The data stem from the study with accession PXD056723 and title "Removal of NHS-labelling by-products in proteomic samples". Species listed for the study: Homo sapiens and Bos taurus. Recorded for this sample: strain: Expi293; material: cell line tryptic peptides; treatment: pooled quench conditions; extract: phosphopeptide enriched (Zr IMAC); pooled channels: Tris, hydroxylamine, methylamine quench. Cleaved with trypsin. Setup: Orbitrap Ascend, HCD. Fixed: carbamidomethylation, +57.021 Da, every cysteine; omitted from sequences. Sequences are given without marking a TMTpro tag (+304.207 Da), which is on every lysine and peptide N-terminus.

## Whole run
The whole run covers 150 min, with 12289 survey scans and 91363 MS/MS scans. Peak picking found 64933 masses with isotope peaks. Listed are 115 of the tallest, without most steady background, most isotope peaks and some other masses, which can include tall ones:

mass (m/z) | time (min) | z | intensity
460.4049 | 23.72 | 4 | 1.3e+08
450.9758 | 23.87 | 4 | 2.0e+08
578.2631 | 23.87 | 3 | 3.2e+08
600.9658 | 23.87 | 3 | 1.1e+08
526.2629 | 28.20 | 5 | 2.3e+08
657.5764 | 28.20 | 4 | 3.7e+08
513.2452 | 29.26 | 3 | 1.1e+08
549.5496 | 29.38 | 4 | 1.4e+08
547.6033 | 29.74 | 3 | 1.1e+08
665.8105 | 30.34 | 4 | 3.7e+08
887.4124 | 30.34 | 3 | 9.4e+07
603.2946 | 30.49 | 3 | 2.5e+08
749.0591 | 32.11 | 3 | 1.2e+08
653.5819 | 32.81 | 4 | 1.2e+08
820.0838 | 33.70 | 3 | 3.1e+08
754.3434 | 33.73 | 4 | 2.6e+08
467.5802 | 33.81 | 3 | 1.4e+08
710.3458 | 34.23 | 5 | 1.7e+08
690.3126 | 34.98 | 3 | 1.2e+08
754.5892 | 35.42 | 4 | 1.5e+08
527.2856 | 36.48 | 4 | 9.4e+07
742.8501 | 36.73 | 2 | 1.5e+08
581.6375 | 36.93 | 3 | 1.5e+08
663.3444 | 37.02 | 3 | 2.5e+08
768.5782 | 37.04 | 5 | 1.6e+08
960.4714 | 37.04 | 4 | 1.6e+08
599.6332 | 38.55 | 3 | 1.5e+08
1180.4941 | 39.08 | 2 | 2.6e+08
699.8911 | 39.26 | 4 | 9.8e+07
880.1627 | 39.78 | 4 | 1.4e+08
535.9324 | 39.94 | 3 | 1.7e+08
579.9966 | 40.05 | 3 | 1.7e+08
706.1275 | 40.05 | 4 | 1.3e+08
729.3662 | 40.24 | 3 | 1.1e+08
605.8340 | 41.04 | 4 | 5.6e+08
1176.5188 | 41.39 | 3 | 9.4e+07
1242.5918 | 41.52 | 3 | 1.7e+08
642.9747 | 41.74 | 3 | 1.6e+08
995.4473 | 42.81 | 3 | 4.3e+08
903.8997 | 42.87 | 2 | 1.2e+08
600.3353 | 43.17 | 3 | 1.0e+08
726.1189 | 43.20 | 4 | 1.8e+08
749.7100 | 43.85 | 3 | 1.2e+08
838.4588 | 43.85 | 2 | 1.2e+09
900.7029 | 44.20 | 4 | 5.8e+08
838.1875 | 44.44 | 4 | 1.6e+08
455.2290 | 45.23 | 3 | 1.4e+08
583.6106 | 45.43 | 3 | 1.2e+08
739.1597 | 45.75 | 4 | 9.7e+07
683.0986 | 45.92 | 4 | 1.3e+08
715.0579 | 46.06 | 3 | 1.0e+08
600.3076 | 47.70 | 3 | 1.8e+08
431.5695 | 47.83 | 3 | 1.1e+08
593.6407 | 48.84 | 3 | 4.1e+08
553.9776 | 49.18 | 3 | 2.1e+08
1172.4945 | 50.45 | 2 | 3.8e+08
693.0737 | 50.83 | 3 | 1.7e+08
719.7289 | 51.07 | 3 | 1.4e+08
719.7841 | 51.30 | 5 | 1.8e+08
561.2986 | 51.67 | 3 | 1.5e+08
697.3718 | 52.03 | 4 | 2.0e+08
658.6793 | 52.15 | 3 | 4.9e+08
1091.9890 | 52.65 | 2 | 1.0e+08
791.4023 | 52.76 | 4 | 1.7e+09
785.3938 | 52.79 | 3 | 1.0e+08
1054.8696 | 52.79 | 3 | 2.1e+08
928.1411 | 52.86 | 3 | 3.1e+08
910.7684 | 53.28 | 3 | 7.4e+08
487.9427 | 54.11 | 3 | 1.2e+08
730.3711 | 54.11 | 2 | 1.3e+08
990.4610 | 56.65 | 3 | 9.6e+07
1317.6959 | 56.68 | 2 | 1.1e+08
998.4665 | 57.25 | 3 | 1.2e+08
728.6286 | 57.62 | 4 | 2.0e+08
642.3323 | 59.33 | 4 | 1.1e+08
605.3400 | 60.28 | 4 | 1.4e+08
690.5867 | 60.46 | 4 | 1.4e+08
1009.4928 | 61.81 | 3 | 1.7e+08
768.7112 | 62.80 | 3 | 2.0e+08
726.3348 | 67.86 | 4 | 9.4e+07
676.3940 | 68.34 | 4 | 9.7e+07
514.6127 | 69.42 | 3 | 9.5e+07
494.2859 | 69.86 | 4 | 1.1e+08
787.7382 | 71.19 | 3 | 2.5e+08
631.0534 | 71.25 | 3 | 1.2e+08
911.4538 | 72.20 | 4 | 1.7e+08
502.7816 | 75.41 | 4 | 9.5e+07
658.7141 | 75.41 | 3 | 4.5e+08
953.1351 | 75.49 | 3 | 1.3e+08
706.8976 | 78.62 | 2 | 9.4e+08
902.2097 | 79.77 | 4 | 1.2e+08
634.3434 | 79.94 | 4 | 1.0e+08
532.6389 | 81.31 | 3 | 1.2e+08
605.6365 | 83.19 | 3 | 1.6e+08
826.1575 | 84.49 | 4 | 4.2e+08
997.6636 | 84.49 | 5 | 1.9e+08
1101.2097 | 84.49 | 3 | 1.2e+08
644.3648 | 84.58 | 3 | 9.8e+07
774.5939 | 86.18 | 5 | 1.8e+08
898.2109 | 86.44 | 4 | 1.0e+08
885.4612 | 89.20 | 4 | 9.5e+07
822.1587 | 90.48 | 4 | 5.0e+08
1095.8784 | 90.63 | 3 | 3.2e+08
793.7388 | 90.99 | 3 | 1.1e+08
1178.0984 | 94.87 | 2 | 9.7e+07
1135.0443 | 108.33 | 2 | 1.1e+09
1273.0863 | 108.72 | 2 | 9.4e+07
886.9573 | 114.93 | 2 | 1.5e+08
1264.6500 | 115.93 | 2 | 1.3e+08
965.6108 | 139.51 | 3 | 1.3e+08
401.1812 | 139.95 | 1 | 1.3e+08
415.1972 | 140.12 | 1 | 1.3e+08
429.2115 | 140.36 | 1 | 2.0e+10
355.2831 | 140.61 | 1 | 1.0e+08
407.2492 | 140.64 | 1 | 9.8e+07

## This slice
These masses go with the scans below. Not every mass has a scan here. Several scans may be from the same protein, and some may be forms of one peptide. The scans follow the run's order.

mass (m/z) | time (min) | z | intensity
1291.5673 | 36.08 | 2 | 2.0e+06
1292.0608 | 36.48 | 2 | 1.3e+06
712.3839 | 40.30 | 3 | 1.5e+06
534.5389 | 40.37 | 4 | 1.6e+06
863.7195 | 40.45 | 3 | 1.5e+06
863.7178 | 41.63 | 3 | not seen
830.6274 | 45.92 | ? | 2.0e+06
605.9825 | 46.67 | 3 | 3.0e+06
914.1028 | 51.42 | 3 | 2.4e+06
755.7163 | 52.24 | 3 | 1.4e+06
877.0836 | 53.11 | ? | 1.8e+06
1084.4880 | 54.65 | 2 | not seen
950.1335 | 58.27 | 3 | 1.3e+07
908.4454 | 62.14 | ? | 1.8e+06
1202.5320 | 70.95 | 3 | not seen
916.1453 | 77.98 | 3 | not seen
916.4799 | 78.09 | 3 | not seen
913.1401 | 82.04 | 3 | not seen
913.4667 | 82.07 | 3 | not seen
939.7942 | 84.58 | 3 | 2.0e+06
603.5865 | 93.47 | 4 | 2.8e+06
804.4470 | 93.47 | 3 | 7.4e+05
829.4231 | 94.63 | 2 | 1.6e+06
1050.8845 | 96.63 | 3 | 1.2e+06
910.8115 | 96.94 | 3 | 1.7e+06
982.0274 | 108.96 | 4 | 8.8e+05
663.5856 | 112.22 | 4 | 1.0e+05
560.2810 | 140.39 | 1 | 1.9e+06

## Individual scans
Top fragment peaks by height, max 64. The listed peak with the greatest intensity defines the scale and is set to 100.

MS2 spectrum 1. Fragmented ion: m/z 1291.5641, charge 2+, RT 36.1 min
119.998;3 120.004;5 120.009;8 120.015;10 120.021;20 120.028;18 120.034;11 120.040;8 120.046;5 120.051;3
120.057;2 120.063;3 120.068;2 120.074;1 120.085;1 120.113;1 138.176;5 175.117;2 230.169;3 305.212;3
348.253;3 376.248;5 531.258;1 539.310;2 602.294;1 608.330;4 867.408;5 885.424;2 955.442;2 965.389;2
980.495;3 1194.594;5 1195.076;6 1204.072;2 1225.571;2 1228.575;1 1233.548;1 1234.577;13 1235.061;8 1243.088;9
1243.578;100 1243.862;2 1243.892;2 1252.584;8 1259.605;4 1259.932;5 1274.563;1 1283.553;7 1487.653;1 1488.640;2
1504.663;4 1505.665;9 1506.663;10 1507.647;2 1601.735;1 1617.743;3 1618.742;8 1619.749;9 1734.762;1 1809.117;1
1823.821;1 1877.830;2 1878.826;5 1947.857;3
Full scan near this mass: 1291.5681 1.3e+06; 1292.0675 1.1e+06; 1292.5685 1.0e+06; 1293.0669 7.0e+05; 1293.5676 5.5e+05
What it could be:
1. AYS[Phospho]GSDLPSSSSGGANGTAGGGGGAR: 65%
2. AYSGS[Phospho]DLPSSSSGGANGTAGGGGGAR: 20%
Too few site-determining ions to place the modification firmly.
Peak annotations, taking the likeliest candidate:
175.12 y1
305.21 intact tag
348.25 a1
376.25 b1
531.26 y7
539.31 b2
602.29 y8
608.33 b3-H3PO4
867.41 b6-H3PO4
965.39 b6
980.50 b7-H3PO4
1233.55 y16
1504.66 y19
1617.74 y20

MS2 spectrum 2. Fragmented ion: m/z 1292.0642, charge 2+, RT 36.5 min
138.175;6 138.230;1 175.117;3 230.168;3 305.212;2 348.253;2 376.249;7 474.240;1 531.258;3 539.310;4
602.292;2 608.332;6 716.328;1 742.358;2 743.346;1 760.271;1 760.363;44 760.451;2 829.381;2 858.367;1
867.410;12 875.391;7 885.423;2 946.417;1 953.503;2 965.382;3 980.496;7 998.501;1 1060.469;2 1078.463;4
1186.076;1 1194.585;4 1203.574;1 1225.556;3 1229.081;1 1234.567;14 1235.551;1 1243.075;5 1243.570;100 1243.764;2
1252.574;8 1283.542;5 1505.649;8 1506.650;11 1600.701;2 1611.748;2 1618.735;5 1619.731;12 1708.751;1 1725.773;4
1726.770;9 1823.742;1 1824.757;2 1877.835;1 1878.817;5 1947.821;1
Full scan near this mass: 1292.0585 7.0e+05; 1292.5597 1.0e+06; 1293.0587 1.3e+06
What it could be:
1. AYSGS[Phospho]DLPSSSSGGAN[Deamidated]GTAGGGGGAR: 90%
Peak annotations:
175.12 y1
305.21 intact tag
348.25 a1
376.25 b1
474.24 y6
531.26 y7
539.31 b2
602.29 y8
608.33 b3-H2O
742.36 y10-H2O
743.35 y10-NH3
760.36 y10
858.37 y11-NH3
867.41 b6-H3PO4
875.39 y11
946.42 y12
965.38 b6
980.50 b7-H3PO4
1060.47 y14
1078.46 b7
1243.08 p-H3PO4++
1283.54 p-NH3++
1505.65 y19
1506.65 y19 iso1
1600.70 y20-H2O
1618.74 y20
1708.75 b15
1725.77 b16-H3PO4
1823.74 b16
1824.76 b16 iso1

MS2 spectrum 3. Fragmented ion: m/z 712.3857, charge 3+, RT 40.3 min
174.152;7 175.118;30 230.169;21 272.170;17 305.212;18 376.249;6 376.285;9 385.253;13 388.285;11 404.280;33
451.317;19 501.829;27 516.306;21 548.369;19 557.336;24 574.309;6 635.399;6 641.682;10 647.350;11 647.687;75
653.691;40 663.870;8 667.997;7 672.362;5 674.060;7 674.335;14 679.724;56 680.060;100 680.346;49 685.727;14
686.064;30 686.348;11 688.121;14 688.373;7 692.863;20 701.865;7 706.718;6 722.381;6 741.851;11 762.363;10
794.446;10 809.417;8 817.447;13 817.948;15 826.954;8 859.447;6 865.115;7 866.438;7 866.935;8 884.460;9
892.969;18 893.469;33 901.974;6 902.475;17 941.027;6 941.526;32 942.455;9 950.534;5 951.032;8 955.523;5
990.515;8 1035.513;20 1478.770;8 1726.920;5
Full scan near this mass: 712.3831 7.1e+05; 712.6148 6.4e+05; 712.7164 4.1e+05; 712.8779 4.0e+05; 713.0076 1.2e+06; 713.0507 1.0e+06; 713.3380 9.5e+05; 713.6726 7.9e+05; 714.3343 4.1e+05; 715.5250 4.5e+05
What it could be:
1. VPKS[Phospho]PEHSAEPIR: 99%
Peak annotations:
175.12 y1
305.21 intact tag
376.29 a1
385.25 y3
404.28 b1
501.83 b4-H3PO4++
663.87 b6++
672.36 y6
679.72 p-H3PO4+++
680.06 p-H3PO4+++ iso1
809.42 y7
817.45 y12-H3PO4++
817.95 y12-H3PO4++ iso1
826.95 b10-H3PO4++
866.44 y12++
866.94 b10-H2O++
1035.51 y9

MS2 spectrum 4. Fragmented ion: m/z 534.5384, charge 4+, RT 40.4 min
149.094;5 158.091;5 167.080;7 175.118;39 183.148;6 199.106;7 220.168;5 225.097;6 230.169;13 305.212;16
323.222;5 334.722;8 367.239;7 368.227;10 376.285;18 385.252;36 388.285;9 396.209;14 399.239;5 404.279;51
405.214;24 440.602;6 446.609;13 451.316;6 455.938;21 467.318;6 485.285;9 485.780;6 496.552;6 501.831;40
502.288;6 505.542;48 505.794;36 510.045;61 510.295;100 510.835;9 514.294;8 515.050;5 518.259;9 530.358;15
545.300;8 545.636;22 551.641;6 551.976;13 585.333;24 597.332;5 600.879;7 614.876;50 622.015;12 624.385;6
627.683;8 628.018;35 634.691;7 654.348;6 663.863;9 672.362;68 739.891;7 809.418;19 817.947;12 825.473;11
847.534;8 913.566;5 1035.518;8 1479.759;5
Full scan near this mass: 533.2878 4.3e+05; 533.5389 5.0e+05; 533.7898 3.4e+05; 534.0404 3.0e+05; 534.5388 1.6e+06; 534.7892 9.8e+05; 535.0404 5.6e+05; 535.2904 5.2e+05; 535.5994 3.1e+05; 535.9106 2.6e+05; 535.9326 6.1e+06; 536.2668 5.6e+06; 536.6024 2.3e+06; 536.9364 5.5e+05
Same neutral mass as scan 3, in a different charge state and at about the same time. The peaks in common include that scan's b1, b6++, y1, y3, y6, y7 and y9.
What it could be:
1. VPKS[Phospho]PEHSAEPIR: 99%
Peak annotations:
158.09 y1-NH3
175.12 y1
225.10 int. HS
305.21 intact tag
367.24 y3-H2O
368.23 y3-NH3
376.29 a1
385.25 y3
396.21 y7-H2O++
404.28 b1
405.21 y7++
467.32 b3++
501.83 b4-H3PO4++
510.05 p-H3PO4++++
510.30 p-H3PO4++++ iso1
514.29 y4
518.26 y9++
530.36 int. PK
585.33 y5
614.88 b6-H3PO4++
654.35 b12+++
663.86 b6++
672.36 y6
809.42 y7
1035.52 y9

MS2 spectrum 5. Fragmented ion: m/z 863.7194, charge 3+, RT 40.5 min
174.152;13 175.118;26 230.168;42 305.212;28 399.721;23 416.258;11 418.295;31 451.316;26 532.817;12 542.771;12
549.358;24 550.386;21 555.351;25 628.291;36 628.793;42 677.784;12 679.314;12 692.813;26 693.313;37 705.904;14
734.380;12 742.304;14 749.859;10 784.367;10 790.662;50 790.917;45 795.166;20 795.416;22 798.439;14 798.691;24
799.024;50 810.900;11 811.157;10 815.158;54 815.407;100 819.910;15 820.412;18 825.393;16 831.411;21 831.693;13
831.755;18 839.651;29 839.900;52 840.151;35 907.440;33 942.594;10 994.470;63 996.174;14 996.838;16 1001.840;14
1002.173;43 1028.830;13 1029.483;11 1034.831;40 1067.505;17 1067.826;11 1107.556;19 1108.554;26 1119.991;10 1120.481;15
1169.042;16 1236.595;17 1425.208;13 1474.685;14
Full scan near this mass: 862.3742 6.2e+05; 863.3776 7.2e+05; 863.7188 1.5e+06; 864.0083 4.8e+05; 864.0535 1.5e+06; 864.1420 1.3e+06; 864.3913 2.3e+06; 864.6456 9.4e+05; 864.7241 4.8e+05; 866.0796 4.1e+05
What it could be:
1. IHQDS[Phospho]ESGDELSSSSTEQIR: 60%
2. IHQDSES[Phospho]GDELSSSSTEQIR: 40%
Too few site-determining ions to place the modification firmly.
Peak annotations, taking the likeliest candidate:
175.12 y1
305.21 intact tag
399.72 b4++
416.26 y3
418.30 b1
555.35 b2
628.29 b9-H3PO4++
628.79 b9-H3PO4++ iso1
692.81 b10-H3PO4++
693.31 b10-H3PO4++ iso1
798.44 b4
820.41 y7
907.44 y8
994.47 y9
1107.56 y10
1108.55 y10 iso1
1236.60 y11

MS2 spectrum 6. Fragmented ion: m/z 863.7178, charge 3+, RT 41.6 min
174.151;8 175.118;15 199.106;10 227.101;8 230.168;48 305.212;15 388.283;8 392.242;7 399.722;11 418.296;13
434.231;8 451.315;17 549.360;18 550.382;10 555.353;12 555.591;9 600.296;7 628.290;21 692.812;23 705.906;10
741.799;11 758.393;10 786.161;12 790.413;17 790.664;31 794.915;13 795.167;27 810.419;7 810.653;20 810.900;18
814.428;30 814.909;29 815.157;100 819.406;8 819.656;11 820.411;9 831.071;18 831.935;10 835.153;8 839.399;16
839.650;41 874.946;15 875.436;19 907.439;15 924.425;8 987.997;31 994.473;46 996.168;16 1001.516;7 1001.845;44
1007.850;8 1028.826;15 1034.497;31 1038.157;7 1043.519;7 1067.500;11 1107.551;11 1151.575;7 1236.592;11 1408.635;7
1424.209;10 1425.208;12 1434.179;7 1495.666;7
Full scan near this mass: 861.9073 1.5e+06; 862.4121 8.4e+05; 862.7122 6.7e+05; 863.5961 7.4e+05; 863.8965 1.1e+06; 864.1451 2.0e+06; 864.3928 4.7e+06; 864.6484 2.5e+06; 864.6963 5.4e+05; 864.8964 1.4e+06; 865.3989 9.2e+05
What it could be:
1. IHQDS[Phospho]ESGDELSSSSTEQIR: 98%
Peak annotations:
175.12 y1
305.21 intact tag
399.72 b4++
418.30 b1
434.23 b5-H3PO4++
555.35 b2
628.29 b9-H3PO4++
692.81 b10-H3PO4++
741.80 b10++
820.41 y7
831.07 p-H3PO4+++
907.44 y8
994.47 y9
1107.55 y10
1236.59 y11
1408.64 y13
1495.67 y14

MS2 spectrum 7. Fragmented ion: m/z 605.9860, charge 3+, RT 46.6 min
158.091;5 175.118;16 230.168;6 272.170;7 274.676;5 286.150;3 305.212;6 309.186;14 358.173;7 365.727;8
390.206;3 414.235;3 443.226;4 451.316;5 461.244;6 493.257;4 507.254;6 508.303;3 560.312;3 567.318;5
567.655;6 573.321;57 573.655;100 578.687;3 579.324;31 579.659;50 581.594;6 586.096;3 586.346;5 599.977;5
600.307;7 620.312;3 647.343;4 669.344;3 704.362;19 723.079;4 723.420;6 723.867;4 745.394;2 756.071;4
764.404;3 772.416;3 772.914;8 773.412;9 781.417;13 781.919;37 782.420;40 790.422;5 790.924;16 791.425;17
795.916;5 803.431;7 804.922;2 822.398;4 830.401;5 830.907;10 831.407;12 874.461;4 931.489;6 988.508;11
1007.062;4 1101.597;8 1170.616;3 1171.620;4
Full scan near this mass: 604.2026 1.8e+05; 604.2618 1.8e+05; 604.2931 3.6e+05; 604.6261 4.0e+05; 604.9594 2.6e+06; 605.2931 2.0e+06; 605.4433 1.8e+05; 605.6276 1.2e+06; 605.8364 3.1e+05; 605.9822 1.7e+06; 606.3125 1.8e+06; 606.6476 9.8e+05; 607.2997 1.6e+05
What it could be:
1. SRS[Phospho]LGGAVGSVASGAR: 80%
2. S[Phospho]RSLGGAVGSVASGAR: 5%
Too few site-determining ions to place the modification firmly.
Peak annotations, taking the likeliest candidate:
158.09 y1-NH3
175.12 y1
274.68 b2++
286.15 y3-NH3
305.21 intact tag
309.19 b3-H3PO4++
358.17 b3++
365.73 b4-H3PO4++
390.21 y4
443.23 b5++
461.24 y5
507.25 b7++
560.31 y6
573.32 p-H3PO4+++
573.66 p-H3PO4+++ iso1
599.98 p-H2O+++
600.31 p-NH3+++
647.34 y7
669.34 b11-H2O++
704.36 y8
772.42 b15-H3PO4++
803.43 y9
874.46 y10
931.49 y11
988.51 y12
1101.60 y13
1170.62 y14-H3PO4
1171.62 y14-H3PO4 iso1

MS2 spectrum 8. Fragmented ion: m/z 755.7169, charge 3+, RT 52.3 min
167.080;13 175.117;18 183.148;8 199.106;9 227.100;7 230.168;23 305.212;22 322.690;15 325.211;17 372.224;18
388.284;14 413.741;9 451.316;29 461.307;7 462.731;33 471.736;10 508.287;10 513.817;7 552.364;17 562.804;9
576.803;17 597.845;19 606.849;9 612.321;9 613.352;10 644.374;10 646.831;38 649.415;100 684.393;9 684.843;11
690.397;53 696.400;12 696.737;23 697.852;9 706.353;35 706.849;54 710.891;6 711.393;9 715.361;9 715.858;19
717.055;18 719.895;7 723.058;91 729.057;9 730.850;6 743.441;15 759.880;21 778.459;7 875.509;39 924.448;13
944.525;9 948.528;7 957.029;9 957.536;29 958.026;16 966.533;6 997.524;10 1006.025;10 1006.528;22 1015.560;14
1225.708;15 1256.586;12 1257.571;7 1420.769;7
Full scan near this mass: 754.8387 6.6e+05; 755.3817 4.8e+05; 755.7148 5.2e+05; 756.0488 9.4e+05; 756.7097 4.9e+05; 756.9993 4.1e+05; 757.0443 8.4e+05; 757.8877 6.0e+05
What it could be:
1. RNS[Phospho]VTPLAS[Phospho]PEPTK: 99%
Peak annotations:
199.11 int. TP
227.10 int. PE
305.21 intact tag
322.69 b3-H3PO4++
325.21 y3++
372.22 b4-H3PO4++
451.32 y1
461.31 b1
462.73 b5-H2O++
471.74 b5++
508.29 y7-H3PO4++
552.36 y2
576.80 b7++
612.32 b8++
613.35 y9-H3PO4++
644.37 b3-H3PO4
646.83 b9-H3PO4++
649.42 y3
723.06 p-H3PO4+++
743.44 b4-H3PO4
759.88 b11-H3PO4++
778.46 y4
875.51 y5
924.45 b5-H2O
944.53 y6-H3PO4
1015.56 y7-H3PO4
1225.71 y9-H3PO4

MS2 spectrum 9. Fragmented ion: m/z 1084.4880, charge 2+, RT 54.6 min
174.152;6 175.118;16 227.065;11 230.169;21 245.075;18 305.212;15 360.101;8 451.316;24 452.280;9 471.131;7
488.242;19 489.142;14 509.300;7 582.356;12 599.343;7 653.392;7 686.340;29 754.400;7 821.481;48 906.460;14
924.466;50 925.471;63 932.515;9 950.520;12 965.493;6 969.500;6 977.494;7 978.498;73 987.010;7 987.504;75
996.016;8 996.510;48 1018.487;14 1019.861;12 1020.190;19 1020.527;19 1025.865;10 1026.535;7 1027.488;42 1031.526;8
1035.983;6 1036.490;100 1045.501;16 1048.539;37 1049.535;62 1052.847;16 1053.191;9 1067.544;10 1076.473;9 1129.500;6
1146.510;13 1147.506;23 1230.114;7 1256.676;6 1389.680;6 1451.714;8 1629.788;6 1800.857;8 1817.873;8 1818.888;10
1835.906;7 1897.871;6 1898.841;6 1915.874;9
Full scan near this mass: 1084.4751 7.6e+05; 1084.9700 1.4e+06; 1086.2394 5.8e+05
What it could be:
1. FGSTGST[Phospho]PPVS[Phospho]PTPSER: 60%
2. FGSTGS[Phospho]TPPVS[Phospho]PTPSER: 25%
3. other: 15%
Too few site-determining ions to place the modification firmly.
Peak annotations, taking the likeliest candidate:
175.12 y1
305.21 intact tag
452.28 b1
488.24 y4
509.30 b2
686.34 y6
754.40 b5
924.47 b7-H3PO4
1048.54 y10-H3PO4
1146.51 y10

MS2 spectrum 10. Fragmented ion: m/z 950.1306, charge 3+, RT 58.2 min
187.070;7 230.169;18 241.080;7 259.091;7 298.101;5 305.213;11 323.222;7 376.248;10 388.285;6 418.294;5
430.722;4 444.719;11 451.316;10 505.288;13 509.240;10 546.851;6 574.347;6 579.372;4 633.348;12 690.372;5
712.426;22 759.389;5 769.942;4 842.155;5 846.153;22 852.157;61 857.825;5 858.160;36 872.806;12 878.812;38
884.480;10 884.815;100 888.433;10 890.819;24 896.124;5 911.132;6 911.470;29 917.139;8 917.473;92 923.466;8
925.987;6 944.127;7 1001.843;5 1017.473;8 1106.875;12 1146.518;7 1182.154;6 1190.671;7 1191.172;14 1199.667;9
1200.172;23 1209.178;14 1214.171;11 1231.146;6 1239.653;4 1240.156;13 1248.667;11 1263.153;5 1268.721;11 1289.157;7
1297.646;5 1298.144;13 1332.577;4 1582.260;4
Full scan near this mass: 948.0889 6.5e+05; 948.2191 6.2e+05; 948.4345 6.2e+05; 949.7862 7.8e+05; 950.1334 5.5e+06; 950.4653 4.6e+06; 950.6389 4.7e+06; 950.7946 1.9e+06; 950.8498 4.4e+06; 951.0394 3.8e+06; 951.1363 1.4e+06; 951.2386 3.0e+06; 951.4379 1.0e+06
What it could be: unknown

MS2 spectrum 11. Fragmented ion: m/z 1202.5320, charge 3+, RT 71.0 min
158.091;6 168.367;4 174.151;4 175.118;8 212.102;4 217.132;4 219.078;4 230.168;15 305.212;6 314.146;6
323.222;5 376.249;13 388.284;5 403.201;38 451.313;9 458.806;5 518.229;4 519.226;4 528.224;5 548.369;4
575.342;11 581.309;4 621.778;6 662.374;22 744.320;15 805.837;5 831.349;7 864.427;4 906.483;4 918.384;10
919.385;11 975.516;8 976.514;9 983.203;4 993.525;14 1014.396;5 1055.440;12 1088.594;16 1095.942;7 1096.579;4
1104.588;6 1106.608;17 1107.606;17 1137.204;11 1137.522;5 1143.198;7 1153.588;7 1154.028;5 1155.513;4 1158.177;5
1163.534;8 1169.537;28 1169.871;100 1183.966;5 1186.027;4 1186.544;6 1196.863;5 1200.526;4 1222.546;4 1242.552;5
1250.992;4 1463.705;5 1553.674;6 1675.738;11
What it could be:
1. AAQSPFSIPNSSSGPYGSQDS[Phospho]VHSSPEDGGGGR via the M+2 peak: 40%
2. AAQSPFSIPNSSSGPYGS[Phospho]QDSVHSSPEDGGGGR via the M+2 peak: 30%
3. AAQSPFSIPNS[Phospho]SSGPYGSQDSVHSSPEDGGGGR via the M+2 peak: 5%
4. AAQSPFSIPNSS[Phospho]SGPYGSQDSVHSSPEDGGGGR via the M+2 peak: 5%
5. other: 20%
Too few site-determining ions to place the modification firmly.
Peak annotations, taking the likeliest candidate:
158.09 y1-NH3
175.12 y1
305.21 intact tag
376.25 b1
403.20 y5
518.23 y6
528.22 y11++
575.34 b3
662.37 b4
744.32 y8
805.84 y17-H3PO4++
831.35 y9
918.38 y10
919.39 y10 iso1
975.52 b7-H2O
976.51 b7-H2O iso1
993.53 b7
1055.44 y11
1088.59 b8-H2O
1106.61 b8
1107.61 b8 iso1

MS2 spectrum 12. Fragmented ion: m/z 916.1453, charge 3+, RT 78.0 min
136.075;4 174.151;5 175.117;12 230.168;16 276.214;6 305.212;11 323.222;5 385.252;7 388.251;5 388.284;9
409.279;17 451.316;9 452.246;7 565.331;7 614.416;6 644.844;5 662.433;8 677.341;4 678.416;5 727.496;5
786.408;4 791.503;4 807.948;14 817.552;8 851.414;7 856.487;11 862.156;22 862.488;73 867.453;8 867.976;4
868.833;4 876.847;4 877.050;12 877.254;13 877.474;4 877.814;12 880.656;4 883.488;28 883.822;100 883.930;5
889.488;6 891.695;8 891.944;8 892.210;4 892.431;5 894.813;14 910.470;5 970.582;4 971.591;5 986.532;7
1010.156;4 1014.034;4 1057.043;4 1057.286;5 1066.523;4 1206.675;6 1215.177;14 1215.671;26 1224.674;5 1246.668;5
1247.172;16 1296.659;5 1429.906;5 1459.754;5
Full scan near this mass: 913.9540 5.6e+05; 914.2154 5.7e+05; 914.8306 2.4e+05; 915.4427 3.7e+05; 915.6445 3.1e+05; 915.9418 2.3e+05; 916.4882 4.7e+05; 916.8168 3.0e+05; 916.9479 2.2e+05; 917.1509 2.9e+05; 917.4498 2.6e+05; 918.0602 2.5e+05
What it could be:
1. M[Oxidation]ILIQDGS[Phospho]QNTNVDKPLR: 80%
2. M[Oxidation]ILIQDGSQNT[Phospho]NVDKPLR: 10%
Too few site-determining ions to place the modification firmly.
Peak annotations, taking the likeliest candidate:
175.12 y1
305.21 intact tag
385.25 y3
409.28 y4++
452.25 b1
565.33 b2
614.42 b3-CH4SO
678.42 b3
727.50 b4-CH4SO
791.50 b4
807.95 y12-H3PO4++
817.55 y4
883.49 p-H3PO4+++
894.81 p-CH4SO+++
910.47 p-NH3+++
970.58 b6-CH4SO
971.59 b6-CH4SO iso1

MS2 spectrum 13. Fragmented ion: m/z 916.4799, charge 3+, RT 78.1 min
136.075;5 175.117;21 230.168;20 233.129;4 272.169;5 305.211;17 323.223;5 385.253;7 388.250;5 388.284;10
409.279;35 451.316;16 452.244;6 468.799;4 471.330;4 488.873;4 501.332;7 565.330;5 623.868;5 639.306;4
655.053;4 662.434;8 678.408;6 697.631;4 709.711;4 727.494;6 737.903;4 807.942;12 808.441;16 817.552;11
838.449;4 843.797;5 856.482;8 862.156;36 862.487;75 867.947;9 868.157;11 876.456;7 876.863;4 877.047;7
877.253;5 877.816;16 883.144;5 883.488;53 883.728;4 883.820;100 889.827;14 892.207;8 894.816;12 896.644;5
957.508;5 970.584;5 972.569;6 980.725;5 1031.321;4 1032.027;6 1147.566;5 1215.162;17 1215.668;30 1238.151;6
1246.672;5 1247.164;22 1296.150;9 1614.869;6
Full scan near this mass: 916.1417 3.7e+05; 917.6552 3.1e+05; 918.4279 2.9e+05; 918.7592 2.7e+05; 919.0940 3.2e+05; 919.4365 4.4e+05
What it could be:
1. M[Oxidation]ILIQDGS[Phospho]QNTNVDKPLR via the M+1 peak: 75%
2. M[Oxidation]ILIQDGSQNT[Phospho]NVDKPLR via the M+1 peak: 10%
3. other: 15%
Too few site-determining ions to place the modification firmly.
Peak annotations, taking the likeliest candidate:
175.12 y1
305.21 intact tag
385.25 y3
409.28 y4++
452.24 b1
501.33 b2-CH4SO
565.33 b2
623.87 y8++
678.41 b3
727.49 b4-CH4SO
807.94 y12-H3PO4++
808.44 y12-H3PO4++ iso1
817.55 y4
883.49 p-H3PO4+++
883.82 p-H3PO4+++ iso1
894.82 p-CH4SO+++
970.58 b6-CH4SO
1614.87 y12-H3PO4

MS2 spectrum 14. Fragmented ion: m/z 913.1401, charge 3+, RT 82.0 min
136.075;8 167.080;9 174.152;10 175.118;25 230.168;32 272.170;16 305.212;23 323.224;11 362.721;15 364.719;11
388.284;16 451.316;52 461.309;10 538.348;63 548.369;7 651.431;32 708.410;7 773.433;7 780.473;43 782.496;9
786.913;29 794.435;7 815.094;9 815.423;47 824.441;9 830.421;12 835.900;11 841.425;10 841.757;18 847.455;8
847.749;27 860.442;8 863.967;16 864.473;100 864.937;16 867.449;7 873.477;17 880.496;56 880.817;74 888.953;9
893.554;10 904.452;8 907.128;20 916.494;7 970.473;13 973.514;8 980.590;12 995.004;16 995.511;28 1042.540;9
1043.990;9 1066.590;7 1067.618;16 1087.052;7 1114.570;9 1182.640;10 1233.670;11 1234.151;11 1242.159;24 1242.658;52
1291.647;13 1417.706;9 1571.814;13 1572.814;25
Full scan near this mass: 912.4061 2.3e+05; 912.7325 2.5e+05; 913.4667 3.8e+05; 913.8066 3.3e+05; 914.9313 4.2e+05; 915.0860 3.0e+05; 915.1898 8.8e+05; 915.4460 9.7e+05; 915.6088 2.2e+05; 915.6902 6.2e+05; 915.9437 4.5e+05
What it could be:
1. RT[Phospho]PSLSSLNSQDSSIEISK: 35%
2. RTPS[Phospho]LSSLNSQDSSIEISK: 35%
3. RTPSLSS[Phospho]LNSQDSSIEISK: 10%
4. RTPSLS[Phospho]SLNSQDSSIEISK: 10%
Too few site-determining ions to place the modification firmly.
Peak annotations, taking the likeliest candidate:
305.21 intact tag
364.72 b4-H3PO4++
451.32 y1
461.31 b1
538.35 y2
651.43 y3
780.47 y4
786.91 b12-H3PO4++
830.42 b13-H3PO4++
835.90 b12++
893.55 y5
907.13 p-H2O+++
970.47 b15-H2O++
980.59 y6
995.00 b16-H3PO4++
995.51 b16-H3PO4++ iso1
1043.99 b16++
1067.62 y7
1182.64 y8
1572.81 b12-H3PO4

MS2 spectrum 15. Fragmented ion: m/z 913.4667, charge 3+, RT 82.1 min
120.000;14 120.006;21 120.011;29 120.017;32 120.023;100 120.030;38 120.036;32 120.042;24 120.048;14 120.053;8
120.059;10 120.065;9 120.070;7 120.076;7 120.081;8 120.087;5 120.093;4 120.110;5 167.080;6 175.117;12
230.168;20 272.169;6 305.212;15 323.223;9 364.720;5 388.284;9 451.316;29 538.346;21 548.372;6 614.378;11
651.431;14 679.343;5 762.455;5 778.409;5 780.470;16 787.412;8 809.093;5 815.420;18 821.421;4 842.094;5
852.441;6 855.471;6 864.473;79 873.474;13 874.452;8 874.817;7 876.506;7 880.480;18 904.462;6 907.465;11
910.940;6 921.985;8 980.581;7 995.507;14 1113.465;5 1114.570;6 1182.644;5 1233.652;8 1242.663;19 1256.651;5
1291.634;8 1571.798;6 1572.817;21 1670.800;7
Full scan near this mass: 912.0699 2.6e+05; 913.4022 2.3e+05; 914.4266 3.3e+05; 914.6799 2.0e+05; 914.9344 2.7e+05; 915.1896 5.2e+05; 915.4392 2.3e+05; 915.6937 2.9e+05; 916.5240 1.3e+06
What it could be:
1. RTPS[Phospho]LSSLN[Deamidated]SQDSSIEISK: 35%
2. RTPS[Phospho]LSSLNSQDSSIEISK via the M+1 peak: 15%
3. RT[Phospho]PSLSSLNSQDSSIEISK via the M+1 peak: 15%
4. RTPS[Phospho]LSSLNSQ[Deamidated]DSSIEISK: 15%
5. other: 20%
Peak annotations, taking the likeliest candidate:
305.21 intact tag
364.72 b4-H3PO4++
451.32 y1
538.35 y2
651.43 y3
762.46 y4-H2O
780.47 y4
787.41 b12-H3PO4++
907.47 p-H2O+++
980.58 y6
995.51 b16-H3PO4++
1182.64 y8

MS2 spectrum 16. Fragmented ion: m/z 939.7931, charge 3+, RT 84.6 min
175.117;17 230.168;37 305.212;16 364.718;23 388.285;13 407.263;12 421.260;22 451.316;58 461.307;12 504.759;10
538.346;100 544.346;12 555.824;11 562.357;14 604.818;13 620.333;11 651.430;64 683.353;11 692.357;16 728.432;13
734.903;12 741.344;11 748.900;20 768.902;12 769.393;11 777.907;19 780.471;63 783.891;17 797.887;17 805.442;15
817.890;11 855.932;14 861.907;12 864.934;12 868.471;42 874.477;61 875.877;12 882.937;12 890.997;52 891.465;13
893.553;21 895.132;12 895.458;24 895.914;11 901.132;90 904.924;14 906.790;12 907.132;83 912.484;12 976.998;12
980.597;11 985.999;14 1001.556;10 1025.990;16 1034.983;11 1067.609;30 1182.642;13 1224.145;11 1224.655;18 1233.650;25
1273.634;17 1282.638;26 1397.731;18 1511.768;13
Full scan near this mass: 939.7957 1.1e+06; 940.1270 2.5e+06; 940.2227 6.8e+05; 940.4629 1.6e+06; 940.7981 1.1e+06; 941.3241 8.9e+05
What it could be:
1. RTPS[Phospho]LS[Phospho]SLNSQDSSIEISK: 90%
2. RT[Phospho]PSLS[Phospho]SLNSQDSSIEISK: 5%
Too few site-determining ions to place the modification firmly.
Peak annotations, taking the likeliest candidate:
305.21 intact tag
364.72 b4-H3PO4++
421.26 b5-H3PO4++
451.32 y1
461.31 b1
504.76 b6-H3PO4++
538.35 y2
544.35 b2-H2O
562.36 b2
604.82 b8-H3PO4++
651.43 y3
728.43 b4-H3PO4
780.47 y4
875.88 b12++
893.55 y5
907.13 p-H3PO4+++
1034.98 b16-H3PO4++
1067.61 y7
1182.64 y8
1397.73 y10
1511.77 y11

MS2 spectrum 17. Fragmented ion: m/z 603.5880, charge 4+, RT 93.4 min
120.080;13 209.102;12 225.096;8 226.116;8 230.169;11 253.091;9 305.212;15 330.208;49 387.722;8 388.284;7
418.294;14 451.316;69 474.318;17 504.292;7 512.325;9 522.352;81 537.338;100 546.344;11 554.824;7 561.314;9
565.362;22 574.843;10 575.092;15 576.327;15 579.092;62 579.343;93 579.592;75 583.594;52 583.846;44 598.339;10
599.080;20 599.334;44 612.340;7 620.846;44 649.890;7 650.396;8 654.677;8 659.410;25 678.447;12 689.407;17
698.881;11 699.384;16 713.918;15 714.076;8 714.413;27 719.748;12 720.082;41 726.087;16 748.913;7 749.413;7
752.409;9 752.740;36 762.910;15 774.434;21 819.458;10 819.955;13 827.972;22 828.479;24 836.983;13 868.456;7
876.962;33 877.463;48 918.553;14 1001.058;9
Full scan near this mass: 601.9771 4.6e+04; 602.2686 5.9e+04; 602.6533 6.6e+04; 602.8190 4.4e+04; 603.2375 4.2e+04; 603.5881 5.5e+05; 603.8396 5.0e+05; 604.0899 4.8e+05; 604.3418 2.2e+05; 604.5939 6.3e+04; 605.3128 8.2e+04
What it could be:
1. LFIIRGS[Phospho]PQQIDHAK: 99%
Peak annotations:
120.08 imm. F
209.10 int. HA
225.10 int. DH-CO
226.12 int. PQ
253.09 int. DH
305.21 intact tag
330.21 y3++
387.72 y4++
418.29 b1
451.32 y1
474.32 b5++
522.35 y2
537.34 b7-H3PO4++
565.36 b2
579.09 p-H3PO4++++
579.34 p-H3PO4++++ iso1
579.59 p-H3PO4++++ iso2
599.08 p-H2O++++
599.33 p-NH3++++
620.85 y8++
649.89 b9-H3PO4++
650.40 b9-H3PO4++ iso1
659.41 y3
678.45 b3
698.88 b9++
699.38 b9++ iso1
713.92 b10-H3PO4++
762.91 b10++
774.43 y4
819.46 b11++
819.96 b11++ iso1
827.97 b12-H3PO4++
828.48 b12-H3PO4++ iso1
868.46 b12-NH3++
876.96 b12++
877.46 b12++ iso1

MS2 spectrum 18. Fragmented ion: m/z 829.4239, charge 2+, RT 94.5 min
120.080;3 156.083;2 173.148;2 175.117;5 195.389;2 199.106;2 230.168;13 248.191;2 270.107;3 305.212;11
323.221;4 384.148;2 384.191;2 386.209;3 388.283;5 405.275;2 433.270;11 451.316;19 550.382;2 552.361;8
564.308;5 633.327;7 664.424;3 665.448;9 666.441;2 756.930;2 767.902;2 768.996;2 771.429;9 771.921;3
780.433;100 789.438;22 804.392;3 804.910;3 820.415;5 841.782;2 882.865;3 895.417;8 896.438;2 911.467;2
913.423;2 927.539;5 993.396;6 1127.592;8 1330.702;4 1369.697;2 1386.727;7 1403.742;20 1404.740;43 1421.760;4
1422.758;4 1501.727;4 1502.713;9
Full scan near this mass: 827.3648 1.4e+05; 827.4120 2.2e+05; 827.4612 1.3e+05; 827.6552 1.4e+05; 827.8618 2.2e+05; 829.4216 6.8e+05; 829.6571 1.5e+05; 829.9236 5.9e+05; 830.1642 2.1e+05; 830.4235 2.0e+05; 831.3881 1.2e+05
What it could be:
1. QMS[Phospho]FDLTK: 99%
Peak annotations:
120.08 imm. F
305.21 intact tag
405.28 a1
433.27 b1
451.32 y1
552.36 y2
564.31 b2
633.33 b3-H3PO4
665.45 y3
780.43 p-H3PO4++
820.42 p-H2O++
895.42 b5-H3PO4
927.54 y5
993.40 b5
1127.59 y7-H3PO4

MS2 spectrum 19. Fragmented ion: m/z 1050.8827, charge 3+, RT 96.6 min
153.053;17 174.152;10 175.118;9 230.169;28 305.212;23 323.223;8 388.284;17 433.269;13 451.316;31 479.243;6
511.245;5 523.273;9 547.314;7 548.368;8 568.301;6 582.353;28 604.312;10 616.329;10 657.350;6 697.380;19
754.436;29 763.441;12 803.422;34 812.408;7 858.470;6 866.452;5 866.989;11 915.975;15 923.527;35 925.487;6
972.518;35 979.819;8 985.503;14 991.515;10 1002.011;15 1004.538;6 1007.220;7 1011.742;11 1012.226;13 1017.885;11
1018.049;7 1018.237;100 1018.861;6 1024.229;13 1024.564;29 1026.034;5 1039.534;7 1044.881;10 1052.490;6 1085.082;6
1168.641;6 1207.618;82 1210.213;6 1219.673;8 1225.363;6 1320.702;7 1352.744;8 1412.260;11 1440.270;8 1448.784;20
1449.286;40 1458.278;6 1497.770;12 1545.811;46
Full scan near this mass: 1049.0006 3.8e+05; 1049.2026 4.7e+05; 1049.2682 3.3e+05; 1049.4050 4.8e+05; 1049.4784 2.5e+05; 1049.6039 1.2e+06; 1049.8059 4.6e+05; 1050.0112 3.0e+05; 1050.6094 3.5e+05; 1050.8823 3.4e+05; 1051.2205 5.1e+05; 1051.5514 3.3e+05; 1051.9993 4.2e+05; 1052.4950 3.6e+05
What it could be:
1. QNS[Phospho]TSLTGKPGALPANLDDMK: 65%
2. QNSTS[Phospho]LTGKPGALPANLDDMK: 15%
3. QNST[Phospho]SLTGKPGALPANLDDMK: 15%
Too few site-determining ions to place the modification firmly.
Peak annotations, taking the likeliest candidate:
305.21 intact tag
433.27 b1
451.32 y1
511.25 int. PANLD
547.31 b2
582.35 y2
604.31 y8++
616.33 b3-H3PO4
697.38 y3
754.44 b9-H3PO4++
803.42 b9++
812.41 y4
866.99 b12-H3PO4++
915.98 b12++
923.53 b13-H3PO4++
925.49 y5
972.52 b13++
1018.24 p-H3PO4+++
1039.53 y6
1044.88 p-H2O+++
1168.64 y17++
1207.62 y8
1320.70 y9
1545.81 y12

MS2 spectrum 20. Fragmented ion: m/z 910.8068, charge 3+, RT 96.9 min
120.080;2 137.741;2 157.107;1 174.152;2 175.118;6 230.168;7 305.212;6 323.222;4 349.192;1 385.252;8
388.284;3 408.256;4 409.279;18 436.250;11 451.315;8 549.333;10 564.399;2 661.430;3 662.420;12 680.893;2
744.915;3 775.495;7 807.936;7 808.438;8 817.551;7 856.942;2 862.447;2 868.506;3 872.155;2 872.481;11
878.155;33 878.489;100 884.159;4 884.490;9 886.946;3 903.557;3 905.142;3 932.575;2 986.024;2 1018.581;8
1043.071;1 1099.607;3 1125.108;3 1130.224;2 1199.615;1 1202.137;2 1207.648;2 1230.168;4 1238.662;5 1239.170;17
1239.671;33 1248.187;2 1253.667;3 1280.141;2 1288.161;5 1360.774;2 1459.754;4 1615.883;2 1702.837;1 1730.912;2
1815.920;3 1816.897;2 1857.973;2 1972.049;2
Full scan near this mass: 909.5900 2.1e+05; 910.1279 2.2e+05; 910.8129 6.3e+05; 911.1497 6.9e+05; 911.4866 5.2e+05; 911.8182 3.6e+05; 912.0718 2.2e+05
What it could be:
1. MILIQDGS[Phospho]QNTNVDKPLR: 99%
Peak annotations:
157.11 y1-H2O
175.12 y1
305.21 intact tag
385.25 y3
408.26 a1
409.28 y4++
436.25 b1
549.33 b2
662.42 b3
680.89 y9++
744.92 y10++
775.50 b4
807.94 y12-H3PO4++
808.44 y12-H3PO4++ iso1
817.55 y4
878.16 p-H3PO4+++
878.49 p-H3PO4+++ iso1
903.56 b5
905.14 p-NH3+++
932.58 y5
986.02 y15-H3PO4++
1018.58 b6
1360.77 y9
1815.92 b14-H3PO4
1857.97 y14-H3PO4

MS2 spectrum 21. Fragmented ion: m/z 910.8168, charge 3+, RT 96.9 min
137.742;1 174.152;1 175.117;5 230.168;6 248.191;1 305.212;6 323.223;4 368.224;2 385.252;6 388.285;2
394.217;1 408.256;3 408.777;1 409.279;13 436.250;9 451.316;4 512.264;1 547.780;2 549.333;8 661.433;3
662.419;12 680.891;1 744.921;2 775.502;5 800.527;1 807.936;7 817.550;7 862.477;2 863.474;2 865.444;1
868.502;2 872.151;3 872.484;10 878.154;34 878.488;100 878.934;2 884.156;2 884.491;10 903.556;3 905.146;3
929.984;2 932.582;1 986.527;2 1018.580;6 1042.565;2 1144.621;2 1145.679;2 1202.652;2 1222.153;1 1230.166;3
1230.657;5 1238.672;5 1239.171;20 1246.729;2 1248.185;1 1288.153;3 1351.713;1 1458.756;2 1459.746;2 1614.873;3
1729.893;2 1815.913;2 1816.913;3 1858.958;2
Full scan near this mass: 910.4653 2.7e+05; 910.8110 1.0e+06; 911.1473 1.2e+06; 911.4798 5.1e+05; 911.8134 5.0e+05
Same precursor as scan 20 and at about the same time. The peaks in common include scan 20's b6, y1, y3, y4, y4++, y5, y9++ and y10++.
What it could be:
1. MILIQDGS[Phospho]QNTNVDKPLR: 99%
Peak annotations:
175.12 y1
305.21 intact tag
368.22 y3-NH3
385.25 y3
408.26 a1
409.28 y4++
436.25 b1
549.33 b2
662.42 b3
680.89 y9++
744.92 y10++
775.50 b4
800.53 y4-NH3
807.94 y12-H3PO4++
817.55 y4
865.44 y13-H3PO4++
878.15 p-H3PO4+++
878.49 p-H3PO4+++ iso1
903.56 b5
905.15 p-NH3+++
932.58 y5
1018.58 b6
1042.57 y16-H3PO4++
1144.62 b8-H3PO4
1145.68 y7
1246.73 y8
1614.87 y12-H3PO4
1729.89 y13-H3PO4
1815.91 b14-H3PO4
1816.91 b14-H3PO4 iso1

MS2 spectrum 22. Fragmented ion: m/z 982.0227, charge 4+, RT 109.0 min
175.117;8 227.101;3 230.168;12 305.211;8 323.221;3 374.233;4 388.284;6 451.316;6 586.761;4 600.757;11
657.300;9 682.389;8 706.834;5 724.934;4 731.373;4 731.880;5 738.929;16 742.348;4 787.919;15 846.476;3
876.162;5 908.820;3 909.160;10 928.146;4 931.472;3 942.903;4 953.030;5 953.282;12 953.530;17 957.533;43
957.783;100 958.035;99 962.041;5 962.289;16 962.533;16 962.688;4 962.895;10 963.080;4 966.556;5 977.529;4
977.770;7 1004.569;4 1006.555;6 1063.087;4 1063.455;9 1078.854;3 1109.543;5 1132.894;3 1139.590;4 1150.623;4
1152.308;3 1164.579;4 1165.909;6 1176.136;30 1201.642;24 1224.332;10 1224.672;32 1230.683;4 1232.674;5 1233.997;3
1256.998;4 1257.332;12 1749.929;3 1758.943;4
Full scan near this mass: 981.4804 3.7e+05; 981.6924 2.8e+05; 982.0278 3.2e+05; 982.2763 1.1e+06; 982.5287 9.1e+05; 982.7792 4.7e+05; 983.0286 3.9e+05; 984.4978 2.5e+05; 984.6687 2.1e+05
What it could be:
1. S[Phospho]TENVNKLPELSSFGKPSSSVQGTGLIR: 85%
2. ST[Phospho]ENVNKLPELSSFGKPSSSVQGTGLIR: 5%
Too few site-determining ions to place the modification firmly.
Peak annotations, taking the likeliest candidate:
175.12 y1
305.21 intact tag
682.39 b7-H3PO4++
731.37 b7++
731.88 b7++ iso1
738.93 b8-H3PO4++
787.92 b8++
908.82 b16+++
909.16 b16+++ iso1
931.47 b6-H3PO4
957.53 p-H3PO4++++
957.78 p-H3PO4++++ iso1
958.04 p-H3PO4++++ iso2
977.53 p-H2O++++
977.77 p-NH3++++
1006.56 y17++
1063.09 y18++
1109.54 b14-NH3++
1176.14 y20++
1201.64 y12
1232.67 y21++

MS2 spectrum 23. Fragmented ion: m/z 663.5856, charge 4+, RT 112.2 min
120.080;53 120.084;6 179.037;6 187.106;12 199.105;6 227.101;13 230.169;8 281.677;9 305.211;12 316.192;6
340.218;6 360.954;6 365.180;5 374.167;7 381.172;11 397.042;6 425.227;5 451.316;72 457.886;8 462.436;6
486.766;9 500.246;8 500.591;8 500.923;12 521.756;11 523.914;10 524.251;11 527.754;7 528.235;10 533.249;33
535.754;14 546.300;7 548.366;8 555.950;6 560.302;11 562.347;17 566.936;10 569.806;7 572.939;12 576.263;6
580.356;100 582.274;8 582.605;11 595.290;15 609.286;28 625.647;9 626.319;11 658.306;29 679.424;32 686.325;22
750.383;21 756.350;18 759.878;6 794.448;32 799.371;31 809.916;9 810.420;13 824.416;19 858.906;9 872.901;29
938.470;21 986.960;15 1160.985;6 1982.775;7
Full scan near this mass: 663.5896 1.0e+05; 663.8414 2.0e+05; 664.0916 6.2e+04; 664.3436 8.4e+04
What it could be:
1. T[Phospho]RSFGHFPGPEFLDVEK: 55%
2. TRS[Phospho]FGHFPGPEFLDVEK: 45%
Too few site-determining ions to place the modification firmly.
Peak annotations, taking the likeliest candidate:
120.08 imm. F
199.11 int. PE-CO
227.10 int. PE
281.68 y2-H2O++
305.21 intact tag
316.19 b3-H3PO4++
340.22 y3++
365.18 b3++
374.17 int. PEF
381.17 int. PGPE
451.32 y1
457.89 b9+++
486.77 b6-H3PO4++
533.25 b11+++
535.75 b6++
560.30 b7-H3PO4++
562.35 y2-H2O
580.36 y2
582.27 b12+++
582.61 b12+++ iso1
609.29 b7++
658.31 b14+++
679.42 y3
686.33 b9++
750.38 b11-H3PO4++
794.45 y4
799.37 b11++
872.90 b12++
986.96 b14++

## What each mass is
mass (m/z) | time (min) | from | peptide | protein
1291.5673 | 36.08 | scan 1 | AYS[Phospho]GSDLPSSSSGGANGTAGGGGGAR (site uncertain) | ZNRF2
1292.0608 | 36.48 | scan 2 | AYSGS[Phospho]DLPSSSSGGAN[Deamidated]GTAGGGGGAR | ZNRF2
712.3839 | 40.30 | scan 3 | VPKS[Phospho]PEHSAEPIR | KIDINS220
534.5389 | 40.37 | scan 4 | VPKS[Phospho]PEHSAEPIR | KIDINS220
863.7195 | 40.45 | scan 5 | IHQDS[Phospho]ESGDELSSSSTEQIR (site uncertain) | ARHGAP12
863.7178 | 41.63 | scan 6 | IHQDS[Phospho]ESGDELSSSSTEQIR | ARHGAP12
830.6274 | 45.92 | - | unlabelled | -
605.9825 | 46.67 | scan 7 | SRS[Phospho]LGGAVGSVASGAR (site uncertain) | ZNRF2
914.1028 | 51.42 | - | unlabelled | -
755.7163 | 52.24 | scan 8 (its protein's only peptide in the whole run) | RNS[Phospho]VTPLAS[Phospho]PEPTK | PFKFB3 (rests on one peptide)
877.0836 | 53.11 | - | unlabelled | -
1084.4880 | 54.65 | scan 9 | FGSTGST[Phospho]PPVS[Phospho]PTPSER (site uncertain) | MRTFA
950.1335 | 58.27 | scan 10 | unlabelled | -
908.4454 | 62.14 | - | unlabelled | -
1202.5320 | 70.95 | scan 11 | AAQSPFSIPNSSSGPYGSQDS[Phospho]VHSSPEDGGGGR via the M+2 peak (site uncertain) | ZNRF2
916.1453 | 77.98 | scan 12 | M[Oxidation]ILIQDGS[Phospho]QNTNVDKPLR (site uncertain) | KHSRP
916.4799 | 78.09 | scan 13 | M[Oxidation]ILIQDGS[Phospho]QNTNVDKPLR via the M+1 peak (uncertain) | KHSRP, if the peptide is right
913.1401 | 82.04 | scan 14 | RT[Phospho]PSLSSLNSQDSSIEISK (site uncertain) | KIDINS220
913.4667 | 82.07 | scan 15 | RTPS[Phospho]LSSLN[Deamidated]SQDSSIEISK (only a guess) | KIDINS220, if the peptide is right
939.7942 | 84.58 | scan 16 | RTPS[Phospho]LS[Phospho]SLNSQDSSIEISK (site uncertain) | KIDINS220
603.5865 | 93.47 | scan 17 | LFIIRGS[Phospho]PQQIDHAK | KHSRP
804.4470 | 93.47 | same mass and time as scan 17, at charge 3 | LFIIRGS[Phospho]PQQIDHAK | KHSRP
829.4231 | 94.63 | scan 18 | QMS[Phospho]FDLTK | KIDINS220
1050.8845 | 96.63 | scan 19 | QNS[Phospho]TSLTGKPGALPANLDDMK (site uncertain) | MRTFA
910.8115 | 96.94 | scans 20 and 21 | MILIQDGS[Phospho]QNTNVDKPLR | KHSRP
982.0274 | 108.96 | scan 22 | S[Phospho]TENVNKLPELSSFGKPSSSVQGTGLIR (site uncertain) | ARHGAP12
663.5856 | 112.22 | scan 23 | T[Phospho]RSFGHFPGPEFLDVEK (site uncertain) | ARHGAP12
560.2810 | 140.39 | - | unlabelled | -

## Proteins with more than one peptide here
- Scans 1, 2, 7 and 11: 3 peptides of E3 ubiquitin-protein ligase ZNRF2 (ZNRF2, Q8NHG8). These scans cover residues 17-42 and 80-128 of its 242 residues.
- Scans 3, 4, 14, 16 and 18: 3 peptides of Kinase D-interacting substrate of 220 kDa (KIDINS220, Q9ULH0). These scans cover residues 916-923, 1356-1374 and 1552-1564 of its 1771 residues. Scan 15 may belong here too.
- Scans 5, 6, 22 and 23: 3 peptides of Rho GTPase-activating protein 12 (ARHGAP12, Q8IWW6). These scans cover residues 103-130, 174-190 and 209-228 of its 846 residues.
- Scans 9 and 19: 2 peptides of Myocardin-related transcription factor A (MRTFA, Q969V6). These scans cover residues 331-351 and 444-460 of its 931 residues.
- Scans 12, 17, 20 and 21: 2 peptides of Far upstream element-binding protein 2 (KHSRP, Q92945). These scans cover residues 267-284 and 474-488 of its 711 residues. Scan 13 may belong here too.